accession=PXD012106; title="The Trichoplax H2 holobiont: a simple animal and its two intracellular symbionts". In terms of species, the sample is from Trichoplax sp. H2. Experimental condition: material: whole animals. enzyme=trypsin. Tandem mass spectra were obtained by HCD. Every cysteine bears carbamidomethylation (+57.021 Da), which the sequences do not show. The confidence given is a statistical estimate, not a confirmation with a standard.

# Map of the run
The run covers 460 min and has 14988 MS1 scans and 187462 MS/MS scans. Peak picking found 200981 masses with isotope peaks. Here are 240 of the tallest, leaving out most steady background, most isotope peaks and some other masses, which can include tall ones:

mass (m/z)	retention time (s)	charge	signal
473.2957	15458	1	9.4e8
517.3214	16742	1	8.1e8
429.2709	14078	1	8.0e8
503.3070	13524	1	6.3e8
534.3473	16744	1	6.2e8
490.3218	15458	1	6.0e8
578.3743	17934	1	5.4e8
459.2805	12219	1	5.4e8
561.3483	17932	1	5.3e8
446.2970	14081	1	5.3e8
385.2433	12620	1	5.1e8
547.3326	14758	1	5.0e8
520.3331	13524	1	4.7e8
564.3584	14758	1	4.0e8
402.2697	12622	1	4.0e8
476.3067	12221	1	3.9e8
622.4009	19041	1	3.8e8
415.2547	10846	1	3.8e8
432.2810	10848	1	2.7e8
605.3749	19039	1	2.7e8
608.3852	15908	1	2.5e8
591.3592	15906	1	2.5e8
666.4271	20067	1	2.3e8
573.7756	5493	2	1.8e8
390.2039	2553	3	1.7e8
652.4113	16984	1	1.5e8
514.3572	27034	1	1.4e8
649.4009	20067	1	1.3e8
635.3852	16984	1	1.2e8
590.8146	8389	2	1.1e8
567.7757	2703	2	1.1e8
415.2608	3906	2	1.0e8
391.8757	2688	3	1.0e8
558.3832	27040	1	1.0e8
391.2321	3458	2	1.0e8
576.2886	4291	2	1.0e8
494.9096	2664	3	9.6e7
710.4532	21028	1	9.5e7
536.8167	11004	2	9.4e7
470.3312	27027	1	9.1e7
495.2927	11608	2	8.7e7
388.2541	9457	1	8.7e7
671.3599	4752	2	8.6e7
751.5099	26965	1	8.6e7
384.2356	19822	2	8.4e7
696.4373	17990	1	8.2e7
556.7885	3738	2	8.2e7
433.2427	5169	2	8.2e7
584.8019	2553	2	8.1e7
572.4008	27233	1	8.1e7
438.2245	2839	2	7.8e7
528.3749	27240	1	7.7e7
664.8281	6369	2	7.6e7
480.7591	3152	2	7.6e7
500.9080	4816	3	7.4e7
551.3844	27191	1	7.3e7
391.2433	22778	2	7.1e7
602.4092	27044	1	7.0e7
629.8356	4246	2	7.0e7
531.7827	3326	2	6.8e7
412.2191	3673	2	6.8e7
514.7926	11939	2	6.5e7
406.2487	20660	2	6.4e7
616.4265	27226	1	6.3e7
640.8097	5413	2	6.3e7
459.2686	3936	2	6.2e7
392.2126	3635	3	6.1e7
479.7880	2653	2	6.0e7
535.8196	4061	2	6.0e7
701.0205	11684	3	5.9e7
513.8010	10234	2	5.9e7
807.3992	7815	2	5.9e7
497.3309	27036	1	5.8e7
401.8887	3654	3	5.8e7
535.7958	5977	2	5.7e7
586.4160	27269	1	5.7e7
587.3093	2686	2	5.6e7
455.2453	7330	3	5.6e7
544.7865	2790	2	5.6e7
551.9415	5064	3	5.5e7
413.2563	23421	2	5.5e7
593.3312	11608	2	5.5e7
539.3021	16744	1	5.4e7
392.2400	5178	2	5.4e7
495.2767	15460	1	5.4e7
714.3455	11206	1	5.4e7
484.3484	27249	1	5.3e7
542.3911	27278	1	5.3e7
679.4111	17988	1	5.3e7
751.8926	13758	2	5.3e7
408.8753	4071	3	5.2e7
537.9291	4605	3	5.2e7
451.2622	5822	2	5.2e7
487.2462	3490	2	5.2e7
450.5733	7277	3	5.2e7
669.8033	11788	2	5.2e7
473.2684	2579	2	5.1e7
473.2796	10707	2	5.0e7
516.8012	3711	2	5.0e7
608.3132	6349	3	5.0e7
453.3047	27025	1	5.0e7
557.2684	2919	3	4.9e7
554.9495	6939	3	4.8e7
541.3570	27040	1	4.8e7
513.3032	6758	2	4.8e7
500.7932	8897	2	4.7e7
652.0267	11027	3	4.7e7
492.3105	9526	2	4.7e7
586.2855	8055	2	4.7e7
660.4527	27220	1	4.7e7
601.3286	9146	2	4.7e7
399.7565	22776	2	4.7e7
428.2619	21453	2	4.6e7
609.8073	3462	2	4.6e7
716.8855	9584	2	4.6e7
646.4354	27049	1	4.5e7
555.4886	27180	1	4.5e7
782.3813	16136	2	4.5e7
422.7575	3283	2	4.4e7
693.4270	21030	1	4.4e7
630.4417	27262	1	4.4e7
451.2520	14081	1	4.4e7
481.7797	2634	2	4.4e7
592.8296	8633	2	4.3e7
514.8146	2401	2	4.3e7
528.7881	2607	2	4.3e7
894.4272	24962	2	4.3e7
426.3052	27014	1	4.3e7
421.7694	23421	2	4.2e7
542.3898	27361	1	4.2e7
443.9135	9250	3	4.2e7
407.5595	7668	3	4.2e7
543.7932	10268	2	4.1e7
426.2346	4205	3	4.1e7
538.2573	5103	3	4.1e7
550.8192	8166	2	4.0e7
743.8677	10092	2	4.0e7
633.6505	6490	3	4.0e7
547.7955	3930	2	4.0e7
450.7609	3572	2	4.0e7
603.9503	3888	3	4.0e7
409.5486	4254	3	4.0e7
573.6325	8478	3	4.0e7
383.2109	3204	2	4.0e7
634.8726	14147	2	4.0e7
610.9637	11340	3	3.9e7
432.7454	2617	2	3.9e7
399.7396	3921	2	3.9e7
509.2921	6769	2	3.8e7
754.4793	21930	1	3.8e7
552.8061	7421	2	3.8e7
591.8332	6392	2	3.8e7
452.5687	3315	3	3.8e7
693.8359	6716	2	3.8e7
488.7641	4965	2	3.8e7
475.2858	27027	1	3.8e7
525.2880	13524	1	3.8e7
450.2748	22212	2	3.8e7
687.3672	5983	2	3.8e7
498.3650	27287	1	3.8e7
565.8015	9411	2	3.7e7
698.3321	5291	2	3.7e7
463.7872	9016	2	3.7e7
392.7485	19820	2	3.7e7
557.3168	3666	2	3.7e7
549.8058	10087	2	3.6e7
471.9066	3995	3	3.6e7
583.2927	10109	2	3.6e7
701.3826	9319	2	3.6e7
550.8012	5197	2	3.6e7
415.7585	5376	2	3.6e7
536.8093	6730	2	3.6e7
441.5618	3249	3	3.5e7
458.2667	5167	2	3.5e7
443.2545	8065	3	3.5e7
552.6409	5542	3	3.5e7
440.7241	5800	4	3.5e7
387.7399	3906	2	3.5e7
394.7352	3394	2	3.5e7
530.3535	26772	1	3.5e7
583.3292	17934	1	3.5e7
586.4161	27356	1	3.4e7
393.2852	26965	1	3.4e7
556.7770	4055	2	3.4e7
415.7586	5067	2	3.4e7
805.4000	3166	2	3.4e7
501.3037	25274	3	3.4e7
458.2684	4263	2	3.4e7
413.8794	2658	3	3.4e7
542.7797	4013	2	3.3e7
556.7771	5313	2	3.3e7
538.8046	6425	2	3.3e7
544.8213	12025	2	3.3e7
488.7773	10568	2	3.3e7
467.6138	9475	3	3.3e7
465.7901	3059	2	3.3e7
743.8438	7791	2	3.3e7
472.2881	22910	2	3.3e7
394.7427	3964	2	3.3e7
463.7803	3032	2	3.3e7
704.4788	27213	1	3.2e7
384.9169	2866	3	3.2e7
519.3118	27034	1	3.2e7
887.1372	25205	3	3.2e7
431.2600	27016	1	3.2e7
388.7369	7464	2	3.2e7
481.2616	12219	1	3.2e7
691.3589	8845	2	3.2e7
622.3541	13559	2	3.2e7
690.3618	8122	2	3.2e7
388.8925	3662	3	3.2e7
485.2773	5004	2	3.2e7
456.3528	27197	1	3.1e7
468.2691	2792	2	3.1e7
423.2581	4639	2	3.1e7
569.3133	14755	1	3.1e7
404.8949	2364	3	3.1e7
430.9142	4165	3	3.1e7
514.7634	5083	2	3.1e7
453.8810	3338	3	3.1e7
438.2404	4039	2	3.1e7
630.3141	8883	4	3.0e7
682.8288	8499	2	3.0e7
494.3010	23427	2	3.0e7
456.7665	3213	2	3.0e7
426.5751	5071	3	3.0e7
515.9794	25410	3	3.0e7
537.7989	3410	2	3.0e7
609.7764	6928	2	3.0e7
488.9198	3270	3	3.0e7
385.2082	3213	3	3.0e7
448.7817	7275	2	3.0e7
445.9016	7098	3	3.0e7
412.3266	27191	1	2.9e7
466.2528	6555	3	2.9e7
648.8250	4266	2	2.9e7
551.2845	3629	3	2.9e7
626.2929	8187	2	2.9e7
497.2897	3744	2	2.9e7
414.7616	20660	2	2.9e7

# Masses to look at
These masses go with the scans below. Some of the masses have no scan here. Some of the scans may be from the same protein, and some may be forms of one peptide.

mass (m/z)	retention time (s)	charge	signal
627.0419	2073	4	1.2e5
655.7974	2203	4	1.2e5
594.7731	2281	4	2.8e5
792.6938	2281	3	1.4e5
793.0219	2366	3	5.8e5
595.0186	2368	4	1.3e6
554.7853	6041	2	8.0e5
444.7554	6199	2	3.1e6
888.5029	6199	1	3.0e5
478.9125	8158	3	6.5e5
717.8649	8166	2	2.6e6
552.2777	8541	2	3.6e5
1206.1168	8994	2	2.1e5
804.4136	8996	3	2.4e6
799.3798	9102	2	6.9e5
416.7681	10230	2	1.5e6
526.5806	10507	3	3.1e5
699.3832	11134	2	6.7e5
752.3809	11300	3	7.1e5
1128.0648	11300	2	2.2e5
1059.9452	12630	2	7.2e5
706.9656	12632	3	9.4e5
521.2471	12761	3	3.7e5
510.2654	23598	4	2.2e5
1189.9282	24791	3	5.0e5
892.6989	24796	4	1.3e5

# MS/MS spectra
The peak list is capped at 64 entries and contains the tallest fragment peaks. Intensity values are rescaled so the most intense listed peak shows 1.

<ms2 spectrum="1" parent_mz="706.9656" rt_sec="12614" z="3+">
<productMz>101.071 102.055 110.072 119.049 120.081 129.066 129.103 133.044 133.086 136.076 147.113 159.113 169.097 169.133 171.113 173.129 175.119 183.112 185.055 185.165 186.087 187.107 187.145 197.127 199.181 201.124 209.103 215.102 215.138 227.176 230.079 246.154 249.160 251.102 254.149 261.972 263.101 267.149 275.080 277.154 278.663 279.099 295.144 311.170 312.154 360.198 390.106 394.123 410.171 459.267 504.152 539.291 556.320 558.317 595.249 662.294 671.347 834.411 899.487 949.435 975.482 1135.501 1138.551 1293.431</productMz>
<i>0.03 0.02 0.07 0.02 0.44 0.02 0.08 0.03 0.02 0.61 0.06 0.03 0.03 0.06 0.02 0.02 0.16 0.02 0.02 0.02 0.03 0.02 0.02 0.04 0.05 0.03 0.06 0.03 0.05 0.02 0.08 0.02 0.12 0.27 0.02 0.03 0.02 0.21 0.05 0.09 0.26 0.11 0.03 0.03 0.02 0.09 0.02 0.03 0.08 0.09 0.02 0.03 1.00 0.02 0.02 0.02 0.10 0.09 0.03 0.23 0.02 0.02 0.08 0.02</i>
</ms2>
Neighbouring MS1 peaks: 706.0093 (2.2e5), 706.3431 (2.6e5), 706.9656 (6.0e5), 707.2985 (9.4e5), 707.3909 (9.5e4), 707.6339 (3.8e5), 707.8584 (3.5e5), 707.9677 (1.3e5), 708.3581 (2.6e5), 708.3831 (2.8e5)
Peak identities:
- 175.119: y1 +R
- 246.154: y2 +A
- 360.198: y3 +N
- 459.267: y4 +V
- 556.320: y5 +P
- 278.663: y5++
- 671.347: y6 +D
- 834.411: y7 +Y
- 949.435: y8 +D
- 295.144: b2 +FF
- 410.171: b3 +D
- 595.249: b5 +AN
- 539.291: y5-NH3
- 267.149: a2
- 159.113: internal SV-CO
- 169.097: internal SV-H2O
- 169.133: internal PV-CO
- 186.087: internal AN
- 187.107: internal SV
- 197.127: internal PV
- 215.102: internal VD
- 230.079: internal ND
- 251.102: internal DY-CO
- 263.101: internal FD
- 275.080: internal NC
- 279.099: internal DY
- 311.170: internal PVN
- 312.154: internal DPV
- 390.106: internal CND
- 394.123: internal DYD
- 504.152: internal NCND
- 120.081: immonium F
- 133.044: immonium C(cam)
- 136.076: immonium Y
Assignment: FFDANCNDSVDYDPVNAR
Chance of being right: 99%
Alternatives: -
From: EB1 C-terminal domain-containing protein (TRIADDRAFT_57922, B3S246, Trichoplax adhaerens)

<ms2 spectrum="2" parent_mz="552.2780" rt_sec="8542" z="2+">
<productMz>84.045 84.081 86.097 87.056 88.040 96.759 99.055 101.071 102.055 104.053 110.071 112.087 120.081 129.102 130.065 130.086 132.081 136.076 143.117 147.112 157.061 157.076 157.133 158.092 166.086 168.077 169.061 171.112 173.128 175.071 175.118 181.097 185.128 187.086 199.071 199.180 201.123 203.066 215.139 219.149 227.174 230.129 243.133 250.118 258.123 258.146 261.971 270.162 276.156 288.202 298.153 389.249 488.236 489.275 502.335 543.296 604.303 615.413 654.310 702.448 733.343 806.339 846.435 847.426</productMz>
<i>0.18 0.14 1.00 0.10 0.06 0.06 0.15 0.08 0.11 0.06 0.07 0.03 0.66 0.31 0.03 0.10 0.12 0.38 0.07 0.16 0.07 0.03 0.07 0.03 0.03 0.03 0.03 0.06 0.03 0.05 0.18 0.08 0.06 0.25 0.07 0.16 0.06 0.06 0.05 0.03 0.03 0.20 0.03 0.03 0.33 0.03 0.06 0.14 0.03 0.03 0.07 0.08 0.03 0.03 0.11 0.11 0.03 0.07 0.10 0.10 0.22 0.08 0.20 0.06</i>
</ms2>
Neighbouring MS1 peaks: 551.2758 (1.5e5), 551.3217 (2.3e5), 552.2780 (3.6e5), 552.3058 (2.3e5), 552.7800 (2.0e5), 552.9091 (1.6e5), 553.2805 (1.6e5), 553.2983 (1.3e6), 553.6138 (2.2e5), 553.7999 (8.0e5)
Peak identities:
- 288.202: y2 +RI
- 489.275: y4 +NS
- 604.303: y5 +D
- 733.343: y6 +E
- 846.435: y7 +I
- 258.123: b2 +AW
- 230.129: a2
- 84.045: immonium E-H2O
- 86.097: immonium L/I
- 87.056: immonium N
- 88.040: immonium D
- 102.055: immonium E
- 112.087: immonium R-NH3
Assignment: AWIEDNSRI
Chance of being right: 80%
Alternatives: -
From: Peptidase S1 domain-containing protein (TRIADDRAFT_56854, B3RWR9, Trichoplax adhaerens), if the peptide is right
Looks chimeric with: QGSESILTLR, charge 2, m/z 552.31; its peaks: y1 175.118, y3 389.249, y4 502.335, y5 615.413, y6 702.448

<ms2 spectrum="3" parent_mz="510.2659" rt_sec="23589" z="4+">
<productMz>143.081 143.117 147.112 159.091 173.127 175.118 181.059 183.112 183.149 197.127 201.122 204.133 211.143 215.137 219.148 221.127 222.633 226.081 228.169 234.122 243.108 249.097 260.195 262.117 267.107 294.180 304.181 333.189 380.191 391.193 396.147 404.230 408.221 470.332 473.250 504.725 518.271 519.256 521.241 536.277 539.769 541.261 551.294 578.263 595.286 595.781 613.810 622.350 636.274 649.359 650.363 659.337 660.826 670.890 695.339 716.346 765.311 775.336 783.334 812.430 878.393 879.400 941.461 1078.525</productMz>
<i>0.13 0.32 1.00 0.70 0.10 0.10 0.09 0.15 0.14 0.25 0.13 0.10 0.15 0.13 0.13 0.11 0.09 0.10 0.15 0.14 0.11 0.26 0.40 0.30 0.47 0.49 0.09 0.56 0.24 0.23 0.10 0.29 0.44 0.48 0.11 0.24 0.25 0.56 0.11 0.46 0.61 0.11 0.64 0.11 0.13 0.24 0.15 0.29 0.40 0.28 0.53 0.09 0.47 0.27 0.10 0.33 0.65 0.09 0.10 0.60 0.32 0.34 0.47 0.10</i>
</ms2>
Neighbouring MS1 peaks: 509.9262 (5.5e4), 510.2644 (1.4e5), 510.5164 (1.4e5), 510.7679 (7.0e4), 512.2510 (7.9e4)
Peak identities:
- 147.112: y1 +K
- 294.180: y2 +F
- 408.221: y3 +N
- 536.277: y4 +Q
- 649.359: y5 +I
- 812.430: y6 +Y
- 941.461: y7 +E
- 1078.525: y8 +H
- 539.769: y8++
- 660.826: y10++ +LE
- 228.169: b2 +VK
- 613.810: b10++
- 695.339: b11++ +Y
- 391.193: y3-NH3
- 518.271: y4-H2O
- 519.256: y4-NH3
- 595.286: y9-H2O++
- 595.781: y9-NH3++
- 716.346: y11-NH3++
- 211.143: b2-NH3
- 380.191: internal LEH
- 396.147: internal EHE
Assignment: VKFNTQLEHEYIQNFK
Chance of being right: 99%
Alternatives: -
From: EB1 C-terminal domain-containing protein (TRIADDRAFT_57922, B3S246, Trichoplax adhaerens)

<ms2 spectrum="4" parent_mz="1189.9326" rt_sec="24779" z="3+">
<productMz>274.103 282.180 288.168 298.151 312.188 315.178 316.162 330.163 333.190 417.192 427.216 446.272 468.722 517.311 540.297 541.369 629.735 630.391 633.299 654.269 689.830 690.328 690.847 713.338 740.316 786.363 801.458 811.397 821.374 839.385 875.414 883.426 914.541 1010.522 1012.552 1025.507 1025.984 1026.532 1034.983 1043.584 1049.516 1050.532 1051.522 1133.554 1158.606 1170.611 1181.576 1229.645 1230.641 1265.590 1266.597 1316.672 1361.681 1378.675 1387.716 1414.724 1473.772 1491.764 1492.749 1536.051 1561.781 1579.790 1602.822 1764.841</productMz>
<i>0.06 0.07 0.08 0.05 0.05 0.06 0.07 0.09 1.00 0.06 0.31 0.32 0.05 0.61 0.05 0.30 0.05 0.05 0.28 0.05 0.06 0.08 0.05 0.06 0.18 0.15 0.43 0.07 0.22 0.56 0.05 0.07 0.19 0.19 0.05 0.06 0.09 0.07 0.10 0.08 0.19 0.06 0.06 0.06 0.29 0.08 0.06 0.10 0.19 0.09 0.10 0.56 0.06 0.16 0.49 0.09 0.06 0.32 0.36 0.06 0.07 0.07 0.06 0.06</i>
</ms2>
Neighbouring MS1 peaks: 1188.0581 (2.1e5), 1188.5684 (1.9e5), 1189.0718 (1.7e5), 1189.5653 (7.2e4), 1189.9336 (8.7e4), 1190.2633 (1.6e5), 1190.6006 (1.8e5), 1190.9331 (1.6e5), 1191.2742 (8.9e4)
Peak identities:
- 333.190: y2 +WK
- 446.272: y3 +I
- 517.311: y4 +A
- 630.391: y5 +I
- 801.458: y7 +GN
- 914.541: y8 +L
- 1043.584: y9 +E
- 1158.606: y10 +D
- 1229.645: y11 +A
- 1316.672: y12 +S
- 1387.716: y13 +A
- 1414.724: y27++
- 740.316: b7
- 839.385: b8 +V
- 468.722: b9++ +P
- 1049.516: b10 +I
- 1265.590: b12 +TD
- 633.299: b12++
- 1378.675: b13 +L
- 1491.764: b14 +I
- 1764.841: b17 +SGE
- 315.178: y2-H2O
- 316.162: y2-NH3
- 821.374: b8-H2O
- 274.103: internal SGE
- 312.188: internal PIT
- 330.163: internal ITD
- 417.192: internal SDTL
- 427.216: internal PITD
- 540.297: internal PITDL
- 1266.597: b12 isotope
Assignment: ETLSGHDVPITDLISGESDTLASADELGNIAIWK
Chance of being right: 99%
Alternatives: -
From: WD repeat-containing protein 54 beta-propeller domain-containing protein (TRIADDRAFT_50926, B3S8T8, Trichoplax adhaerens)

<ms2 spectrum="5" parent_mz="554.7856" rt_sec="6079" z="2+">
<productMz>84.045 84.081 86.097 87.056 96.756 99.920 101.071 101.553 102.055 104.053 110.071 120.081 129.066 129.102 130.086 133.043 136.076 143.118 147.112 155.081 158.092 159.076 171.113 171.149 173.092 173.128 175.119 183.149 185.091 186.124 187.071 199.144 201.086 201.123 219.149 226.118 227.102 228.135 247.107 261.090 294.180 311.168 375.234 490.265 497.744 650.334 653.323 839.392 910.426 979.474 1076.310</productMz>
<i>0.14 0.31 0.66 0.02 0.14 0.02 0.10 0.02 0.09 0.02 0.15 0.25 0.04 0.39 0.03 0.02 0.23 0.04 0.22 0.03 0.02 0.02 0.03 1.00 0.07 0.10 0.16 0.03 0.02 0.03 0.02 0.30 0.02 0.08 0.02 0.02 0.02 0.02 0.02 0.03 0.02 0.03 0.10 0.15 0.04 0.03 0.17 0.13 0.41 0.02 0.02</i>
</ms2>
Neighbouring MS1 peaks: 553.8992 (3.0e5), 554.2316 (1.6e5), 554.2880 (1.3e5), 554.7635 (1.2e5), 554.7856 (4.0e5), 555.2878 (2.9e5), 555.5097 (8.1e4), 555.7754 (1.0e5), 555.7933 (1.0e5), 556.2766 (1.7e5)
Peak identities:
- 175.119: y1 +R
- 375.234: y3 +LS
- 490.265: y4 +D
- 653.323: y5 +Y
- 839.392: y7 +GE
- 910.426: y8 +A
- 199.144: b2 +VV
- 158.092: y1-NH3
- 171.149: a2
- 101.071: internal AG-CO
- 129.066: internal AG
- 143.118: internal VA-CO
- 159.076: internal GE-CO
- 171.113: internal VA
- 173.128: internal LS-CO
- 187.071: internal GE
- 201.123: internal LS
- 228.135: internal VAG
- 84.045: immonium E-H2O
- 86.097: immonium L/I
- 102.055: immonium E
- 136.076: immonium Y
Assignment: VVAGEYDLSR
Chance of being right: 99%
Alternatives: -
From: Peptidase S1 domain-containing protein (TRIADDRAFT_56854, B3RWR9, Trichoplax adhaerens)

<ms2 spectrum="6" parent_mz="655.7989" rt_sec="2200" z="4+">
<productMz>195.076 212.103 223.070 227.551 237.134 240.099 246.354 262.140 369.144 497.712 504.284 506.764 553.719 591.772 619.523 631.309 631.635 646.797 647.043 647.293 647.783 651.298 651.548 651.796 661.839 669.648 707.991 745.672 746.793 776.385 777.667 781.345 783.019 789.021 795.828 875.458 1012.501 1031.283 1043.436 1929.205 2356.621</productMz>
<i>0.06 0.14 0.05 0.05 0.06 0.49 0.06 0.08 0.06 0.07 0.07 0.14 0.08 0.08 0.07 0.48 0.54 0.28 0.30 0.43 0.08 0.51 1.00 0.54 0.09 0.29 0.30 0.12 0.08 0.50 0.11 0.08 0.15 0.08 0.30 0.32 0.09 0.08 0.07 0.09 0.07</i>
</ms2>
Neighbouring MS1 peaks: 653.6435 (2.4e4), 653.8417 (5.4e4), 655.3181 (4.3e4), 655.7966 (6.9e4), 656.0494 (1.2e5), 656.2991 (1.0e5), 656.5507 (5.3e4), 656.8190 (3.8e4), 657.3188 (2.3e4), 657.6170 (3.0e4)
Peak identities:
- 262.140: y2 +DK
- 504.284: y5 +GGK
- 776.385: y8 +GSQ
- 875.458: y9 +V
- 1012.501: y10 +H
- 506.764: y10++
- 661.839: y13++ +PNV
- 631.309: y20+++
- 669.648: y21+++ +N[Deamidated]
- 745.672: y23+++ +NN
- 591.772: y24++++ +E
- 240.099: b2-NH3
- 369.144: b3-NH3
- 553.719: b11-H2O++
- 746.793: b15-NH3++
- 795.828: b16-H2O++
- 651.298: p-H2O++++
- 651.548: p-NH3++++
- 212.103: internal PN
- 237.134: internal VH
- 651.796: p-NH3++++ isotope
Assignment: QQENNN[Deamidated]GGGSHSSPNVHVGSQGGKDK
Chance of being right: 55%
Alternatives: QQENN[Deamidated]NGGGSHSSPNVHVGSQGGKDK - 10%; QQEN[Deamidated]NNGGGSHSSPNVHVGSQGGKDK - 10%; Q[Deamidated]QENNNGGGSHSSPNVHVGSQGGKDK - 5%
From: Uncharacterized protein (TRIADDRAFT_35761, B3RU29, Trichoplax adhaerens)

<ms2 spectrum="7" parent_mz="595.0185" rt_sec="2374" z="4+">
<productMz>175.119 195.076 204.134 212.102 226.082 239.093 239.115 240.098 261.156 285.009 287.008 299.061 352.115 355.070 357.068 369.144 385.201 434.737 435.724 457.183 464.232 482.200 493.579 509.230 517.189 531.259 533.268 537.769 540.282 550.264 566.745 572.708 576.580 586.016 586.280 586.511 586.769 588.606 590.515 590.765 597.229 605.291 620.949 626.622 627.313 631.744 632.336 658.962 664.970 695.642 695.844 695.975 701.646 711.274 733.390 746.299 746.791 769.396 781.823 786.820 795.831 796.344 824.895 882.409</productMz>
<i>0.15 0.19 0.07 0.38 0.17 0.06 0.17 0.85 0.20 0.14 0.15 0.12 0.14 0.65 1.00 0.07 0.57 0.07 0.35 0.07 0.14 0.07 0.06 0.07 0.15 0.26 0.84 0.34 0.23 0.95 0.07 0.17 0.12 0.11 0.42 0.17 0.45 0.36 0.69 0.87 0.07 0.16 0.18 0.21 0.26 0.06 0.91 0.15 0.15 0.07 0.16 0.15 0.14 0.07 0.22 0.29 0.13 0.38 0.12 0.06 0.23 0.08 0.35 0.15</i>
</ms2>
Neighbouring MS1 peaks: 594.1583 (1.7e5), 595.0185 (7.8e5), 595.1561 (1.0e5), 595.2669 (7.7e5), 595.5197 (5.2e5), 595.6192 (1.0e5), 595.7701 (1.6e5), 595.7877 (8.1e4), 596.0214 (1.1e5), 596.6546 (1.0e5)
Peak identities:
- 204.134: y2 +GK
- 261.156: y3 +G
- 533.268: y6 +GSQ
- 632.336: y7 +V
- 769.396: y8 +H
- 385.201: y8++
- 434.737: y9++ +V
- 540.282: y11++ +PN
- 627.313: y13++ +SS
- 695.844: y14++ +H
- 464.232: y14+++
- 531.259: y17+++ +GGS
- 824.895: y18++ +G
- 550.264: y18+++
- 882.409: y19++ +N[Deamidated]
- 588.606: y19+++
- 626.622: y20+++ +N
- 239.115: b2-H2O
- 240.098: b2-NH3
- 369.144: b3-NH3
- 482.200: b4-H2O
- 597.229: b5-NH3
- 711.274: b6-H2O
- 746.299: b15-H2O++
- 746.791: b15-NH3++
- 795.831: b16-H2O++
- 590.515: p-H2O++++
- 590.765: p-NH3++++
- 212.102: internal PN
Assignment: QQENNN[Deamidated]GGGSHSSPNVHVGSQGGK
Chance of being right: 95%
Alternatives: -
From: Uncharacterized protein (TRIADDRAFT_35761, B3RU29, Trichoplax adhaerens)

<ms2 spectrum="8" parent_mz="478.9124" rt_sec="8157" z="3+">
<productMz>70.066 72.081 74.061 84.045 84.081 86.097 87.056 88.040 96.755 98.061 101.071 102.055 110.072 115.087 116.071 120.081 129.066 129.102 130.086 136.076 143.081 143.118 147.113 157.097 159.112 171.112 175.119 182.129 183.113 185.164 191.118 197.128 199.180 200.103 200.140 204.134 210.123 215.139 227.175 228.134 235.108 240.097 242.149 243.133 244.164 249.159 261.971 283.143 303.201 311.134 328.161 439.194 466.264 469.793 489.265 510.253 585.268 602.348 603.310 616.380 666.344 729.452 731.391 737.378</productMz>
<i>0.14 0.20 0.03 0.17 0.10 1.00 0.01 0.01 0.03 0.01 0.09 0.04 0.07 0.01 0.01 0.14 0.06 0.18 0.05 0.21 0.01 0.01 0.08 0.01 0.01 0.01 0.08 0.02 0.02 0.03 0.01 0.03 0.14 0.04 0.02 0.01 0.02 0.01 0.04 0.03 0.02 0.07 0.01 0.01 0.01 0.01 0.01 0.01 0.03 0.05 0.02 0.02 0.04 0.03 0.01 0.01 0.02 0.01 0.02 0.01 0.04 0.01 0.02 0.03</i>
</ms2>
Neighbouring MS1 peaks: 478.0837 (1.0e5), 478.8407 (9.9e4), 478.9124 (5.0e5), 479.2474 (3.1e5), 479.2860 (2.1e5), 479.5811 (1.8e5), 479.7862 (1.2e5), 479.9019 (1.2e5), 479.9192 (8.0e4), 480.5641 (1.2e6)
Peak identities:
- 147.113: y1 +K
- 74.061: y1++
- 303.201: y3 +GV
- 466.264: y4 +Y
- 666.344: y6 +AE
- 737.378: y7 +A
- 585.268: b5
- 129.102: y1-H2O
- 130.086: y1-NH3
- 240.097: b2-H2O
- 311.134: b3-H2O
- 439.194: b4-H2O
- 102.055: a1
- 115.087: internal AA-CO
- 143.081: internal AA
- 157.097: internal GV
- 200.103: internal QA
- 242.149: internal QL
- 328.161: internal QAQ
- 72.081: immonium V
- 84.045: immonium E-H2O
- 84.081: immonium K-NH3
- 86.097: immonium L/I
- 101.071: immonium Q
- 136.076: immonium Y
Assignment: EQAQQLAAEYGVK
Chance of being right: 99%
Alternatives: -
From: Uncharacterized protein (TRIADDRAFT_35761, B3RU29, Trichoplax adhaerens)

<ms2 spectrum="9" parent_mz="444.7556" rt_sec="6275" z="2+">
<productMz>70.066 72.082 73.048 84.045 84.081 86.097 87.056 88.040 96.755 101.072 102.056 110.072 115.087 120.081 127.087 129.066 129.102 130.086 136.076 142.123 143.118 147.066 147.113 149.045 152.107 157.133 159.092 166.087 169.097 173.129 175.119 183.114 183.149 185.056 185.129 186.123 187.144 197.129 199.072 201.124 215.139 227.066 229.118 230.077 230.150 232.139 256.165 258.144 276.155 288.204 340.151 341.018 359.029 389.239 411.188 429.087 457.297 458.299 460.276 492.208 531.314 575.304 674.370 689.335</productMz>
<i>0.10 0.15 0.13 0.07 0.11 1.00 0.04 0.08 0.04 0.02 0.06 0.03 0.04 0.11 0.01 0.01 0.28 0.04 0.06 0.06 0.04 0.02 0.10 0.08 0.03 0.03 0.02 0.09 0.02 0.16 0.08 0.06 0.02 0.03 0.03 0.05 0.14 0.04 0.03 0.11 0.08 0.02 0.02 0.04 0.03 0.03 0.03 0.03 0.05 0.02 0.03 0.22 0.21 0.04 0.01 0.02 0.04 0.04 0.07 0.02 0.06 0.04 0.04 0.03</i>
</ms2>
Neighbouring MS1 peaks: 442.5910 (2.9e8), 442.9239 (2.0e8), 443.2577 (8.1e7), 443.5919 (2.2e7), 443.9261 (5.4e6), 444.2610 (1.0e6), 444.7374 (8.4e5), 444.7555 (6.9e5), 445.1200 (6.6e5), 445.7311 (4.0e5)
Peak identities:
- 147.113: y1 +K
- 276.155: y2 +E
- 389.239: y3 +L
- 575.304: y5 +EG
- 674.370: y6 +V
- 215.139: b2 +LT
- 129.102: y1-H2O
- 130.086: y1-NH3
- 258.144: y2-H2O
- 197.129: b2-H2O
- 187.144: a2
- 72.082: immonium V
- 84.045: immonium E-H2O
- 84.081: immonium K-NH3
- 86.097: immonium L/I
- 102.056: immonium E
Assignment: LTVEGLEK
Chance of being right: 99%
Alternatives: -
From: EB1 C-terminal domain-containing protein (TRIADDRAFT_57922, B3S246, Trichoplax adhaerens)

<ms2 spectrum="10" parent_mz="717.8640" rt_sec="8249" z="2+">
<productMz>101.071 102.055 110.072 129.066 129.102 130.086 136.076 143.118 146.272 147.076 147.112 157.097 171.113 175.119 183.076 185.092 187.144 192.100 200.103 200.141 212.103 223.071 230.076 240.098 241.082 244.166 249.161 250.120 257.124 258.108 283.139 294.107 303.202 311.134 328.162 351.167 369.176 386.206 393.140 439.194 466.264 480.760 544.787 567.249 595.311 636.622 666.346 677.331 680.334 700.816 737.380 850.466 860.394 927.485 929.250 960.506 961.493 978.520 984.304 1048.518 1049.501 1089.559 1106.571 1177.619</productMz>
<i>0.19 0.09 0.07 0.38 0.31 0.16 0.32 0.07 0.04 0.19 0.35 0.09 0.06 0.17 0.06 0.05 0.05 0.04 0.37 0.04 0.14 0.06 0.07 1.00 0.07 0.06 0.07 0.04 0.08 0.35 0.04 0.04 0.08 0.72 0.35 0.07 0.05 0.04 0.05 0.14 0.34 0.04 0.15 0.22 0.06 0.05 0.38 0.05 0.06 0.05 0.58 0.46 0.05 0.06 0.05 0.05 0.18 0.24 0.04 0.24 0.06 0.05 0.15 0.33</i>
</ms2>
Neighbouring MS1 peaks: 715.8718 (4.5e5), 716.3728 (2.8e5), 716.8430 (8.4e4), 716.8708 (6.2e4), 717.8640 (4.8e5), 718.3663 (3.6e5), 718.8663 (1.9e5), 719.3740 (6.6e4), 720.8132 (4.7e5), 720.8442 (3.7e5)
Same neutral mass as scan 8, in a different charge state, but 2 min later. Shared peaks include that scan's y1, y3, y4, y6 and y7.
Peak identities:
- 147.112: y1 +K
- 303.202: y3 +GV
- 466.264: y4 +Y
- 595.311: y5 +E
- 666.346: y6 +A
- 737.380: y7 +A
- 850.466: y8 +L
- 978.520: y9 +Q
- 1177.619: y11 +AQ
- 258.108: b2 +EQ
- 129.102: y1-H2O
- 130.086: y1-NH3
- 960.506: y9-H2O
- 961.493: y9-NH3
- 480.760: y9-H2O++
- 1089.559: y10-NH3
- 544.787: y10-H2O++
- 240.098: b2-H2O
- 241.082: b2-NH3
- 311.134: b3-H2O
- 439.194: b4-H2O
- 567.249: b5-H2O
- 680.334: b6-H2O
- 102.055: a1
- 157.097: internal GV
- 200.103: internal QA
- 257.124: internal QQ
- 328.162: internal QAQ
- 101.071: immonium Q
- 136.076: immonium Y
Assignment: EQAQQLAAEYGVK
Chance of being right: 99%
Alternatives: -
From: Uncharacterized protein (TRIADDRAFT_35761, B3RU29, Trichoplax adhaerens)

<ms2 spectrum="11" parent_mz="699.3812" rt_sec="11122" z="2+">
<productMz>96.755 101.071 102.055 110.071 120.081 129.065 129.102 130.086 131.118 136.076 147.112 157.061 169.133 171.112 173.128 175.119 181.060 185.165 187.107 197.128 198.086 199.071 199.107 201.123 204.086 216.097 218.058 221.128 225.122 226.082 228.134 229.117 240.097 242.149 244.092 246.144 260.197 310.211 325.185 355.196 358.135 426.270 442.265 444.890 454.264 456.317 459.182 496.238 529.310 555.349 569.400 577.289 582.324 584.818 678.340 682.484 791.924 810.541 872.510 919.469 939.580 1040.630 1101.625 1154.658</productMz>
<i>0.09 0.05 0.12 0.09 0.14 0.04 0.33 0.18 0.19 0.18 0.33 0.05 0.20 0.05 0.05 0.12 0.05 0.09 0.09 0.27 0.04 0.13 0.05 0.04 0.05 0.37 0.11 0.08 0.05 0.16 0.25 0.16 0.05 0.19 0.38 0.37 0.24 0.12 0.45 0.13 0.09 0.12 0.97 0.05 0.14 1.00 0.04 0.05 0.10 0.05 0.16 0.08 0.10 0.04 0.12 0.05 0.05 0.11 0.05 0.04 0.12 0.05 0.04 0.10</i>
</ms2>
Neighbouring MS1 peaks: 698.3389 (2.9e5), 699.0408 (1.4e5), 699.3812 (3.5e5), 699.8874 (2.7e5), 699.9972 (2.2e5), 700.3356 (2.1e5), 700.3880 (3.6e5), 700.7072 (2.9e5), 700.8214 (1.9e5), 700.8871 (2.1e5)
Peak identities:
- 147.112: y1 +K
- 260.197: y2 +I
- 456.317: y4 +PV
- 569.400: y5 +I
- 682.484: y6 +I
- 810.541: y7 +Q
- 939.580: y8 +E
- 1040.630: y9 +T
- 244.092: b2 +NE
- 358.135: b3 +N
- 459.182: b4 +T
- 129.102: y1-H2O
- 130.086: y1-NH3
- 226.082: b2-H2O
- 216.097: a2
- 310.211: internal IPV
- 101.071: immonium Q
- 102.055: immonium E
Assignment: NENTEQIIPVIK
Chance of being right: 90%
Alternatives: -
From: Peptidase S1 domain-containing protein (TRIADDRAFT_56854, B3RWR9, Trichoplax adhaerens)

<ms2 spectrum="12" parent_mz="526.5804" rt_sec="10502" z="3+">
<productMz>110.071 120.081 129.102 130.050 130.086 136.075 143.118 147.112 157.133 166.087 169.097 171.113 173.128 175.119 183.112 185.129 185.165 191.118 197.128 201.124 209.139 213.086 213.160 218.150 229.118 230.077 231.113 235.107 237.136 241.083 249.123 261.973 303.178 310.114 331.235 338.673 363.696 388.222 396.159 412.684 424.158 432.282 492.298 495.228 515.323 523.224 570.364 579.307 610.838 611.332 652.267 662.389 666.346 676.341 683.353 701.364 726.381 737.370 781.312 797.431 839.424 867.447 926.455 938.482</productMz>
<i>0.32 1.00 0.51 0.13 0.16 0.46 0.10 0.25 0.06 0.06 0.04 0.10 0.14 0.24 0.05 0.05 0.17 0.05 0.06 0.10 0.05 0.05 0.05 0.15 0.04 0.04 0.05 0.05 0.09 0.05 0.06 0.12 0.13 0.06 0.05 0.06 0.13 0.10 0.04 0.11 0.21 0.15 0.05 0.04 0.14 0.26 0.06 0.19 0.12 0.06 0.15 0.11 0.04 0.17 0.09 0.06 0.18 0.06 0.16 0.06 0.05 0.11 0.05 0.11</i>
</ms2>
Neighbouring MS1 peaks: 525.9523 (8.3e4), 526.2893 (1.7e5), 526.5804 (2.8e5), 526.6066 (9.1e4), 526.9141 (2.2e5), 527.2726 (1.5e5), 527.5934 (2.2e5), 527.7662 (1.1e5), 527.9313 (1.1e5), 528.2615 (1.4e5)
Peak identities:
- 147.112: y1 +K
- 218.150: y2 +A
- 331.235: y3 +L
- 432.282: y4 +T
- 579.307: y5 +M[Oxidation]
- 726.381: y6 +F
- 363.696: y6++
- 797.431: y7 +A
- 926.455: y8 +E
- 310.114: b3 +DGH
- 424.158: b4 +N
- 523.224: b5 +V
- 652.267: b6 +E
- 781.312: b7 +E
- 129.102: y1-H2O
- 130.086: y1-NH3
- 201.124: y2-NH3
- 662.389: y6-CH4SO
- 396.159: a4
- 495.228: a5
- 157.133: internal LA-CO
- 185.129: internal LA
- 229.118: internal VE
- 110.071: immonium H
- 120.081: immonium F
Assignment: DGHNVEEAFM[Oxidation]TLAK
Chance of being right: 99%
Alternatives: -
From: Uncharacterized protein (TRIADDRAFT_35761, B3RU29, Trichoplax adhaerens)

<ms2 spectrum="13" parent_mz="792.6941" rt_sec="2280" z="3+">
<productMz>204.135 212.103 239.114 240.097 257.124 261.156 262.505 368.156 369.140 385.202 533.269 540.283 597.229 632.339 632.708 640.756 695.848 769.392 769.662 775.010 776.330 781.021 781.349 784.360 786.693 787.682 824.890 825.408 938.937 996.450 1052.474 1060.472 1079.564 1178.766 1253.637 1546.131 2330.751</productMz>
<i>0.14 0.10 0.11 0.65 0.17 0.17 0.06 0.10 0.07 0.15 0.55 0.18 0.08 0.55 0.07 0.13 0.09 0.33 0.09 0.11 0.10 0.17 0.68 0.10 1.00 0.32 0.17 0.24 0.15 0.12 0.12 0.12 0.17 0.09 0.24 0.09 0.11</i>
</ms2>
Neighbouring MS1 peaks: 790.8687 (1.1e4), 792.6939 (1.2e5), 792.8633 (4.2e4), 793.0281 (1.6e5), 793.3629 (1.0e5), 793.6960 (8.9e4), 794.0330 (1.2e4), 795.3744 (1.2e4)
Against scan 7, this peptide measures about 0.98 Da lighter. The peaks in common include scan 7's y3, y6, y7, y8, y8++, y11++, y14++ and y18++.
Peak identities:
- 204.135: y2 +GK
- 261.156: y3 +G
- 533.269: y6 +GSQ
- 632.339: y7 +V
- 769.392: y8 +H
- 385.202: y8++
- 1079.564: y11 +PNV
- 540.283: y11++
- 1253.637: y13 +SS
- 695.848: y14++ +H
- 824.890: y18++
- 938.937: y20++ +NN
- 1060.472: y22++ +EN
- 257.124: b2 +QQ
- 239.114: b2-H2O
- 240.097: b2-NH3
- 368.156: b3-H2O
- 369.140: b3-NH3
- 597.229: b5-NH3
- 640.756: b13-NH3++
- 786.693: p-H2O+++
- 212.103: internal PN
Assignment: QQENNNGGGSHSSPNVHVGSQGGK
Chance of being right: 90%
Alternatives: -
From: Uncharacterized protein (TRIADDRAFT_35761, B3RU29, Trichoplax adhaerens)

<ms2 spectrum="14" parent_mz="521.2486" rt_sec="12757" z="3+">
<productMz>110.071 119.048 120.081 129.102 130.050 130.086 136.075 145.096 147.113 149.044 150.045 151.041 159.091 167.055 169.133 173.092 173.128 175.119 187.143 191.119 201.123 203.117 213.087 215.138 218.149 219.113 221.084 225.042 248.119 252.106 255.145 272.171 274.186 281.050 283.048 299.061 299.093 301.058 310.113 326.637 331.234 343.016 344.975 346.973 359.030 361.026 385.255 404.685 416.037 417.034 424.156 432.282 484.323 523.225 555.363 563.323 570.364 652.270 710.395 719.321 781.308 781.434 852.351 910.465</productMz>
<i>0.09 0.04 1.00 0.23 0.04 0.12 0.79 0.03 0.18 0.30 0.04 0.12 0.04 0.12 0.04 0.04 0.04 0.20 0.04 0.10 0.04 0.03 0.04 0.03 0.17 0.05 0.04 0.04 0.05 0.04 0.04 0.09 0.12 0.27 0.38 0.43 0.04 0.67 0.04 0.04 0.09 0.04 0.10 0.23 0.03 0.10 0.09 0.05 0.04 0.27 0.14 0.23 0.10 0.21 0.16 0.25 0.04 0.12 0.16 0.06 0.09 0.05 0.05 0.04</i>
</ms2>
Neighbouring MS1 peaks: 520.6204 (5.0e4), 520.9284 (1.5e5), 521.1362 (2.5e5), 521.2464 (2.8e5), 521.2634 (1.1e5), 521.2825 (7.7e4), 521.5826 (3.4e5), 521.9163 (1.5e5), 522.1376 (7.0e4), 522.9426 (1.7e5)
Compared with scan 12, the neutral mass is about 16.00 Da lighter. Recurring here: scan 12's b4, b5, b6, b7, y1, y2, y3 and y4. Shifted by that mass: that scan's y5 to 563.323, y6 to 710.395, y7 to 781.434, y8 to 910.465.
Peak identities:
- 147.113: y1 +K
- 218.149: y2 +A
- 331.234: y3 +L
- 432.282: y4 +T
- 563.323: y5 +M
- 710.395: y6 +F
- 781.434: y7 +A
- 910.465: y8 +E
- 310.113: b3 +DGH
- 424.156: b4 +N
- 523.225: b5 +V
- 652.270: b6 +E
- 326.637: b6++
- 781.308: b7 +E
- 852.351: b8 +A
- 129.102: y1-H2O
- 130.086: y1-NH3
- 201.123: y2-NH3
- 110.071: immonium H
- 120.081: immonium F
Assignment: DGHNVEEAFMTLAK
Chance of being right: 99%
Alternatives: -
From: Uncharacterized protein (TRIADDRAFT_35761, B3RU29, Trichoplax adhaerens)

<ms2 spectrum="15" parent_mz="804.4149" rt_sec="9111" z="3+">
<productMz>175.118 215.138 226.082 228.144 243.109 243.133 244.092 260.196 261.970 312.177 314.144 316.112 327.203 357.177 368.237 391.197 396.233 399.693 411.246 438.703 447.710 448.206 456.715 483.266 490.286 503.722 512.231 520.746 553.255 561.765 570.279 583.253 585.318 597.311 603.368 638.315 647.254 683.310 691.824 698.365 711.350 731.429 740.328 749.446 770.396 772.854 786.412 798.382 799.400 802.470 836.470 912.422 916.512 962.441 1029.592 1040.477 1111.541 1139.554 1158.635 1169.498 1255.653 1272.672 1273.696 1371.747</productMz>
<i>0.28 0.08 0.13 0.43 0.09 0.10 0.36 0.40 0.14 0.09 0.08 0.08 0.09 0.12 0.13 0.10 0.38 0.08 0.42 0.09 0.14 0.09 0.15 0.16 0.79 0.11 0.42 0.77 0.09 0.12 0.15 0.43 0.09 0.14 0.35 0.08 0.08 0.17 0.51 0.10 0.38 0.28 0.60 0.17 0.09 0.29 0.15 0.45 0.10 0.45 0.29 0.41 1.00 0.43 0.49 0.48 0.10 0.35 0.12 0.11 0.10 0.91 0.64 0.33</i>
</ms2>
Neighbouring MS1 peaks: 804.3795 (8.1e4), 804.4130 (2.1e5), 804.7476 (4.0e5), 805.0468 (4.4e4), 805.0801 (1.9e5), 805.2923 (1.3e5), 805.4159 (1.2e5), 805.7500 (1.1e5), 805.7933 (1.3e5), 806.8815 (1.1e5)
Peak identities:
- 260.196: y2 +LK
- 490.286: y4 +TE
- 603.368: y5 +I
- 731.429: y6 +Q
- 802.470: y7 +A
- 916.512: y8 +N
- 1029.592: y9 +L
- 1158.635: y10 +E
- 1272.672: y11 +N
- 1371.747: y12 +V
- 228.144: b2 +RA
- 396.233: b4 +PA
- 483.266: b5 +S
- 597.311: b6 +N
- 711.350: b7 +N
- 798.382: b8 +S
- 399.693: b8++
- 912.422: b9 +N
- 456.715: b9++
- 1040.477: b10 +Q
- 520.746: b10++
- 1139.554: b11 +V
- 570.279: b11++
- 691.824: b13++ +NE
- 1255.653: y11-NH3
- 447.710: b9-H2O++
- 448.206: b9-NH3++
- 512.231: b10-NH3++
- 561.765: b11-NH3++
- 683.310: b13-NH3++
- 368.237: a4
- 215.138: internal IT
- 226.082: internal NE-H2O
- 243.109: internal NQ
- 243.133: internal EL
- 244.092: internal NE
- 314.144: internal NAQ
- 357.177: internal NEL
Assignment: RAPASNNSNQVNELNAQITELK
Chance of being right: 99%
Alternatives: -
From: EB1 C-terminal domain-containing protein (TRIADDRAFT_57922, B3S246, Trichoplax adhaerens)

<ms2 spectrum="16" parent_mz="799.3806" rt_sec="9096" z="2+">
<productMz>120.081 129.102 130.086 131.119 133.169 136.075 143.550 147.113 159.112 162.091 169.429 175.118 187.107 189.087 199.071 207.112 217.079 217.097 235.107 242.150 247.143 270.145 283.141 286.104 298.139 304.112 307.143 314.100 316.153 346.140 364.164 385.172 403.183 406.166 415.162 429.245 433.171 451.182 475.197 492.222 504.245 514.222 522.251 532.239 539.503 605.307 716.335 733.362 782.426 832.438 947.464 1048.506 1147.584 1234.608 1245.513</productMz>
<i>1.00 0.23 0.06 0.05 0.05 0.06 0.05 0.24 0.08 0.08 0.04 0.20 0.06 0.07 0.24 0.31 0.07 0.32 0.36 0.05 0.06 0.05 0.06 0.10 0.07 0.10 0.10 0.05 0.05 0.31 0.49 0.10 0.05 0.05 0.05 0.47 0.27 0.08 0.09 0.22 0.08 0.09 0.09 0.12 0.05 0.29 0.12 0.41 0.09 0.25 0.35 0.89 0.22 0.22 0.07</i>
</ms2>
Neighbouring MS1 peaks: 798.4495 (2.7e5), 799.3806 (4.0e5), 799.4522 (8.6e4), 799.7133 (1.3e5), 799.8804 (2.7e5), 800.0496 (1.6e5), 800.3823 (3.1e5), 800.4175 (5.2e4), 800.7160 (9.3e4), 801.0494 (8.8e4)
Peak identities:
- 147.113: y1 +K
- 307.143: y2 +C
- 364.164: y3 +G
- 492.222: y4 +Q
- 605.307: y5 +L
- 733.362: y6 +Q
- 832.438: y7 +V
- 947.464: y8 +D
- 1048.506: y9 +T
- 1147.584: y10 +V
- 235.107: b2 +FS
- 451.182: b4 +ES
- 1234.608: b11
- 129.102: y1-H2O
- 130.086: y1-NH3
- 475.197: y4-NH3
- 716.335: y6-NH3
- 217.097: b2-H2O
- 346.140: b3-H2O
- 433.171: b4-H2O
- 532.239: b5-H2O
- 207.112: a2
- 159.112: internal SV-CO
- 187.107: internal SV
- 189.087: internal SE-CO
- 199.071: internal SE-H2O
- 217.079: internal SE
- 242.150: internal QL
- 286.104: internal SES-H2O
- 304.112: internal SES
- 403.183: internal SESV
- 120.081: immonium F
Assignment: FSESVTDVQLQGCK
Chance of being right: 99%
Alternatives: -
From: WD repeat-containing protein 54 beta-propeller domain-containing protein (TRIADDRAFT_50926, B3S8T8, Trichoplax adhaerens)

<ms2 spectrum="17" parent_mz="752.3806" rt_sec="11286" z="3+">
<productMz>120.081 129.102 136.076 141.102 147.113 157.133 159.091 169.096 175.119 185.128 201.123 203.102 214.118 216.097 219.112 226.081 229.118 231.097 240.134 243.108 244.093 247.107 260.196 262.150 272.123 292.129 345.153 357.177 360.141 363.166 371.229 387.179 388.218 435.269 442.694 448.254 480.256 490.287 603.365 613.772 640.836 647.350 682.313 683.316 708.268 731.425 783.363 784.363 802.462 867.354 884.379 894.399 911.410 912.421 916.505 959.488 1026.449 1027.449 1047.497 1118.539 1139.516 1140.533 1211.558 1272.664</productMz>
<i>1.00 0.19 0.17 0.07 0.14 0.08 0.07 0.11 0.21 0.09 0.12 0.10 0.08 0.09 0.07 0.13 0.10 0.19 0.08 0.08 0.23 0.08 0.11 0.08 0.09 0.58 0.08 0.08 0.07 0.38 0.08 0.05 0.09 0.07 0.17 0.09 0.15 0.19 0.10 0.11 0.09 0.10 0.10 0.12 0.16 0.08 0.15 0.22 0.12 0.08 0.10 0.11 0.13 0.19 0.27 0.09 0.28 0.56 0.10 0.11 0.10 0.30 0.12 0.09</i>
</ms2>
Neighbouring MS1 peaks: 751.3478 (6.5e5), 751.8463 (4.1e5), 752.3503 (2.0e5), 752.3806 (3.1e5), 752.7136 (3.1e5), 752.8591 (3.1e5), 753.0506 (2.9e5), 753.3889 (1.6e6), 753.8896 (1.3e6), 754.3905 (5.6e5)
Against scan 15, the neutral mass is about 156.10 Da lighter. Recurring here: scan 15's y2, y4, y5, y6, y7, y8 and y11. Shifted by that mass: scan 15's b4 to 240.134 (b3 here), b10 to 884.379 (b9 here).
Peak identities:
- 147.113: y1 +K
- 260.196: y2 +L
- 490.287: y4 +TE
- 603.365: y5 +I
- 731.425: y6 +Q
- 802.462: y7 +A
- 916.505: y8 +N
- 1272.664: y11 +NEL
- 169.096: b2 +AP
- 240.134: b3 +A
- 884.379: b9
- 129.102: y1-H2O
- 371.229: y3-H2O
- 867.354: b9-NH3
- 141.102: a2
Assignment: APASNNSNQVNELNAQITELK
Chance of being right: 99%
Alternatives: -
From: EB1 C-terminal domain-containing protein (TRIADDRAFT_57922, B3S246, Trichoplax adhaerens)
Looks chimeric with: SGFALDQTSDFASR, charge 2, m/z 751.35; its peaks: y1 175.119, y2 262.150, b3 292.129, b4 363.166, y4 480.256, y6 682.313, y7 783.363, y9 1026.449

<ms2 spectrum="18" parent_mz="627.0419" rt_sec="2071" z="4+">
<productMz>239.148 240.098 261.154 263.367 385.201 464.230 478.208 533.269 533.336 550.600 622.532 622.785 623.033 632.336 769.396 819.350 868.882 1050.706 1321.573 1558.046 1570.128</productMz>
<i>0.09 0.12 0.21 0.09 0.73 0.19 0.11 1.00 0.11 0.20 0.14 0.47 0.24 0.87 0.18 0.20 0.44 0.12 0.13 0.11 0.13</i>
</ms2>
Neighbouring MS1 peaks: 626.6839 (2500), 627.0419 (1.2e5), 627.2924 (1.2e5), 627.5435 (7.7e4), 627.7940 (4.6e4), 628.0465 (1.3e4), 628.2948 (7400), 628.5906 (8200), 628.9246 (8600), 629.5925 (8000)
Against scan 7, this peptide measures about 128.09 Da heavier. The peaks in common include that scan's y3, y6, y7, y8, y8++ and y14+++.
Peak identities:
- 261.154: y3 +GGK
- 533.269: y6 +GSQ
- 632.336: y7 +V
- 769.396: y8 +H
- 385.201: y8++
- 464.230: y14+++
- 819.350: b16++
- 868.882: b17++ +V
- 239.148: b2-H2O
- 622.532: p-H2O++++
- 622.785: p-NH3++++
- 623.033: p-NH3++++ isotope
Assignment: KQQENNN[Deamidated]GGGSHSSPNVHVGSQGGK
Chance of being right: 55%
Alternatives: KQQENN[Deamidated]NGGGSHSSPNVHVGSQGGK - 10%; KQQEN[Deamidated]NNGGGSHSSPNVHVGSQGGK - 10%; KQQENNNGGGSHSSPN[Deamidated]VHVGSQGGK - 5%
From: Uncharacterized protein (TRIADDRAFT_35761, B3RU29, Trichoplax adhaerens)

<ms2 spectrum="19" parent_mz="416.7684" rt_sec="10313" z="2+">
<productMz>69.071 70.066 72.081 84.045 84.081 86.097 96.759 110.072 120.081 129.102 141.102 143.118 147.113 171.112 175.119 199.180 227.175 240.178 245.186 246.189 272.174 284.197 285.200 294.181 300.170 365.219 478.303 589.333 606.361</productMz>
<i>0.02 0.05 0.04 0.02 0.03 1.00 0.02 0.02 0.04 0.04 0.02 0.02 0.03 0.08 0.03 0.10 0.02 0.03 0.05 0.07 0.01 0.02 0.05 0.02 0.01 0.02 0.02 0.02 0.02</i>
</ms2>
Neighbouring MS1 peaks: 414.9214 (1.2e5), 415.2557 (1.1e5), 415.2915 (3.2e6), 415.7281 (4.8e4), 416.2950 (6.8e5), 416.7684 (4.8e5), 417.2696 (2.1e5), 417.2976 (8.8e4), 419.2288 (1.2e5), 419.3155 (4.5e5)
Peak identities:
- 147.113: y1 +K
- 294.181: y2 +F
- 365.219: y3 +A
- 478.303: y4 +I
- 606.361: y5 +Q
- 227.175: b2 +IL
- 129.102: y1-H2O
- 589.333: y5-NH3
- 199.180: a2
- 84.045: immonium Q-NH3
- 84.081: immonium K-NH3
- 86.097: immonium L/I
- 120.081: immonium F
Assignment: ILQIAFK
Chance of being right: 98%
Alternatives: -
From: EB1 C-terminal domain-containing protein (TRIADDRAFT_57922, B3S246, Trichoplax adhaerens)

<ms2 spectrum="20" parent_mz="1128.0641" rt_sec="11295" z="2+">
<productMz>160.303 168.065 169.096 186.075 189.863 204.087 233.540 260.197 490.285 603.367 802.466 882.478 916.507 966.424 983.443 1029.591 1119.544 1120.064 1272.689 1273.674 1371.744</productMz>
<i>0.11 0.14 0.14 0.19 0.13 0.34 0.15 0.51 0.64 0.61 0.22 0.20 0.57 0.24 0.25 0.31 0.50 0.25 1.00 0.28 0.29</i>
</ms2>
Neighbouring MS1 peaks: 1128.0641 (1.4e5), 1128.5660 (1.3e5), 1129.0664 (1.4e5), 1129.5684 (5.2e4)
The same neutral mass as scan 17, at another charge and at about the same time. Recurring here: scan 17's b2, y2, y4, y5, y7, y8 and y11.
Peak identities:
- 260.197: y2 +LK
- 490.285: y4 +TE
- 603.367: y5 +I
- 802.466: y7 +AQ
- 916.507: y8 +N
- 1029.591: y9 +L
- 1272.689: y11 +NE
- 1371.744: y12 +V
- 169.096: b2 +AP
- 983.443: b10
- 966.424: b10-NH3
- 1119.544: p-NH3++
Assignment: APASNNSNQVNELNAQITELK
Chance of being right: 90%
Alternatives: -
From: EB1 C-terminal domain-containing protein (TRIADDRAFT_57922, B3S246, Trichoplax adhaerens)

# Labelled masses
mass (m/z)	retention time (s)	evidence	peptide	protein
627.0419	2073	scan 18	KQQENNN[Deamidated]GGGSHSSPNVHVGSQGGK (uncertain)	Uncharacterized protein (B3RU29)
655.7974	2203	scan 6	QQENNN[Deamidated]GGGSHSSPNVHVGSQGGKDK (uncertain)	Uncharacterized protein (B3RU29)
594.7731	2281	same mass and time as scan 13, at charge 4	QQENNNGGGSHSSPNVHVGSQGGK	Uncharacterized protein (B3RU29)
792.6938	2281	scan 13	QQENNNGGGSHSSPNVHVGSQGGK	Uncharacterized protein (B3RU29)
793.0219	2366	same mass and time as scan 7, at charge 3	QQENNN[Deamidated]GGGSHSSPNVHVGSQGGK	Uncharacterized protein (B3RU29)
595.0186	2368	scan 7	QQENNN[Deamidated]GGGSHSSPNVHVGSQGGK	Uncharacterized protein (B3RU29)
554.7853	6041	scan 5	VVAGEYDLSR	Peptidase S1 domain-containing protein (B3RWR9)
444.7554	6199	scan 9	LTVEGLEK	EB1 C-terminal domain-containing protein (B3S246)
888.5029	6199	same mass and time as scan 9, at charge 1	LTVEGLEK	EB1 C-terminal domain-containing protein (B3S246)
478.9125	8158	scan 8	EQAQQLAAEYGVK	Uncharacterized protein (B3RU29)
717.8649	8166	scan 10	EQAQQLAAEYGVK	Uncharacterized protein (B3RU29)
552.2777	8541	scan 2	AWIEDNSRI (uncertain)	Peptidase S1 domain-containing protein (B3RWR9), if the peptide is right
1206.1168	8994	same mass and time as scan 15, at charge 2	RAPASNNSNQVNELNAQITELK	EB1 C-terminal domain-containing protein (B3S246)
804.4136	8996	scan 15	RAPASNNSNQVNELNAQITELK	EB1 C-terminal domain-containing protein (B3S246)
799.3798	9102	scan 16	FSESVTDVQLQGCK	WD repeat-containing protein 54 beta-propeller domain-containing protein (B3S8T8)
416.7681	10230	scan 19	ILQIAFK	EB1 C-terminal domain-containing protein (B3S246)
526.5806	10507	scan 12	DGHNVEEAFM[Oxidation]TLAK	Uncharacterized protein (B3RU29)
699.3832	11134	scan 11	NENTEQIIPVIK	Peptidase S1 domain-containing protein (B3RWR9)
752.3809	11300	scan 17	APASNNSNQVNELNAQITELK	EB1 C-terminal domain-containing protein (B3S246)
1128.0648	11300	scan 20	APASNNSNQVNELNAQITELK	EB1 C-terminal domain-containing protein (B3S246)
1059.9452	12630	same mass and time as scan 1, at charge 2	FFDANCNDSVDYDPVNAR	EB1 C-terminal domain-containing protein (B3S246)
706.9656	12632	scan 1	FFDANCNDSVDYDPVNAR	EB1 C-terminal domain-containing protein (B3S246)
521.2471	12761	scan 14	DGHNVEEAFMTLAK	Uncharacterized protein (B3RU29)
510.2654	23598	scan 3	VKFNTQLEHEYIQNFK	EB1 C-terminal domain-containing protein (B3S246)
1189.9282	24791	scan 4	ETLSGHDVPITDLISGESDTLASADELGNIAIWK	WD repeat-containing protein 54 beta-propeller domain-containing protein (B3S8T8)
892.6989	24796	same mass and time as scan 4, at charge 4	ETLSGHDVPITDLISGESDTLASADELGNIAIWK	WD repeat-containing protein 54 beta-propeller domain-containing protein (B3S8T8)

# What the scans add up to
- Scans 1, 3, 9, 15, 17, 19 and 20: 6 peptides of EB1 C-terminal domain-containing protein (TRIADDRAFT_57922, B3S246, Trichoplax adhaerens). These scans cover residues 13-35, 66-83 and 129-158 of its 216 residues.
- Scans 4 and 16: 2 peptides of WD repeat-containing protein 54 beta-propeller domain-containing protein (TRIADDRAFT_50926, B3S8T8, Trichoplax adhaerens). These scans cover residues 153-186 and 284-297 of its 321 residues.
- Scans 5 and 11: 2 peptides of Peptidase S1 domain-containing protein (TRIADDRAFT_56854, B3RWR9, Trichoplax adhaerens). These scans cover residues 109-130 of its 287 residues. Scan 2 may belong here too.
- Scans 6, 7, 8, 10, 12, 13, 14 and 18: 5 peptides of Uncharacterized protein (TRIADDRAFT_35761, B3RU29, Trichoplax adhaerens). These scans cover residues 134-146, 154-167 and 176-202 of its 216 residues.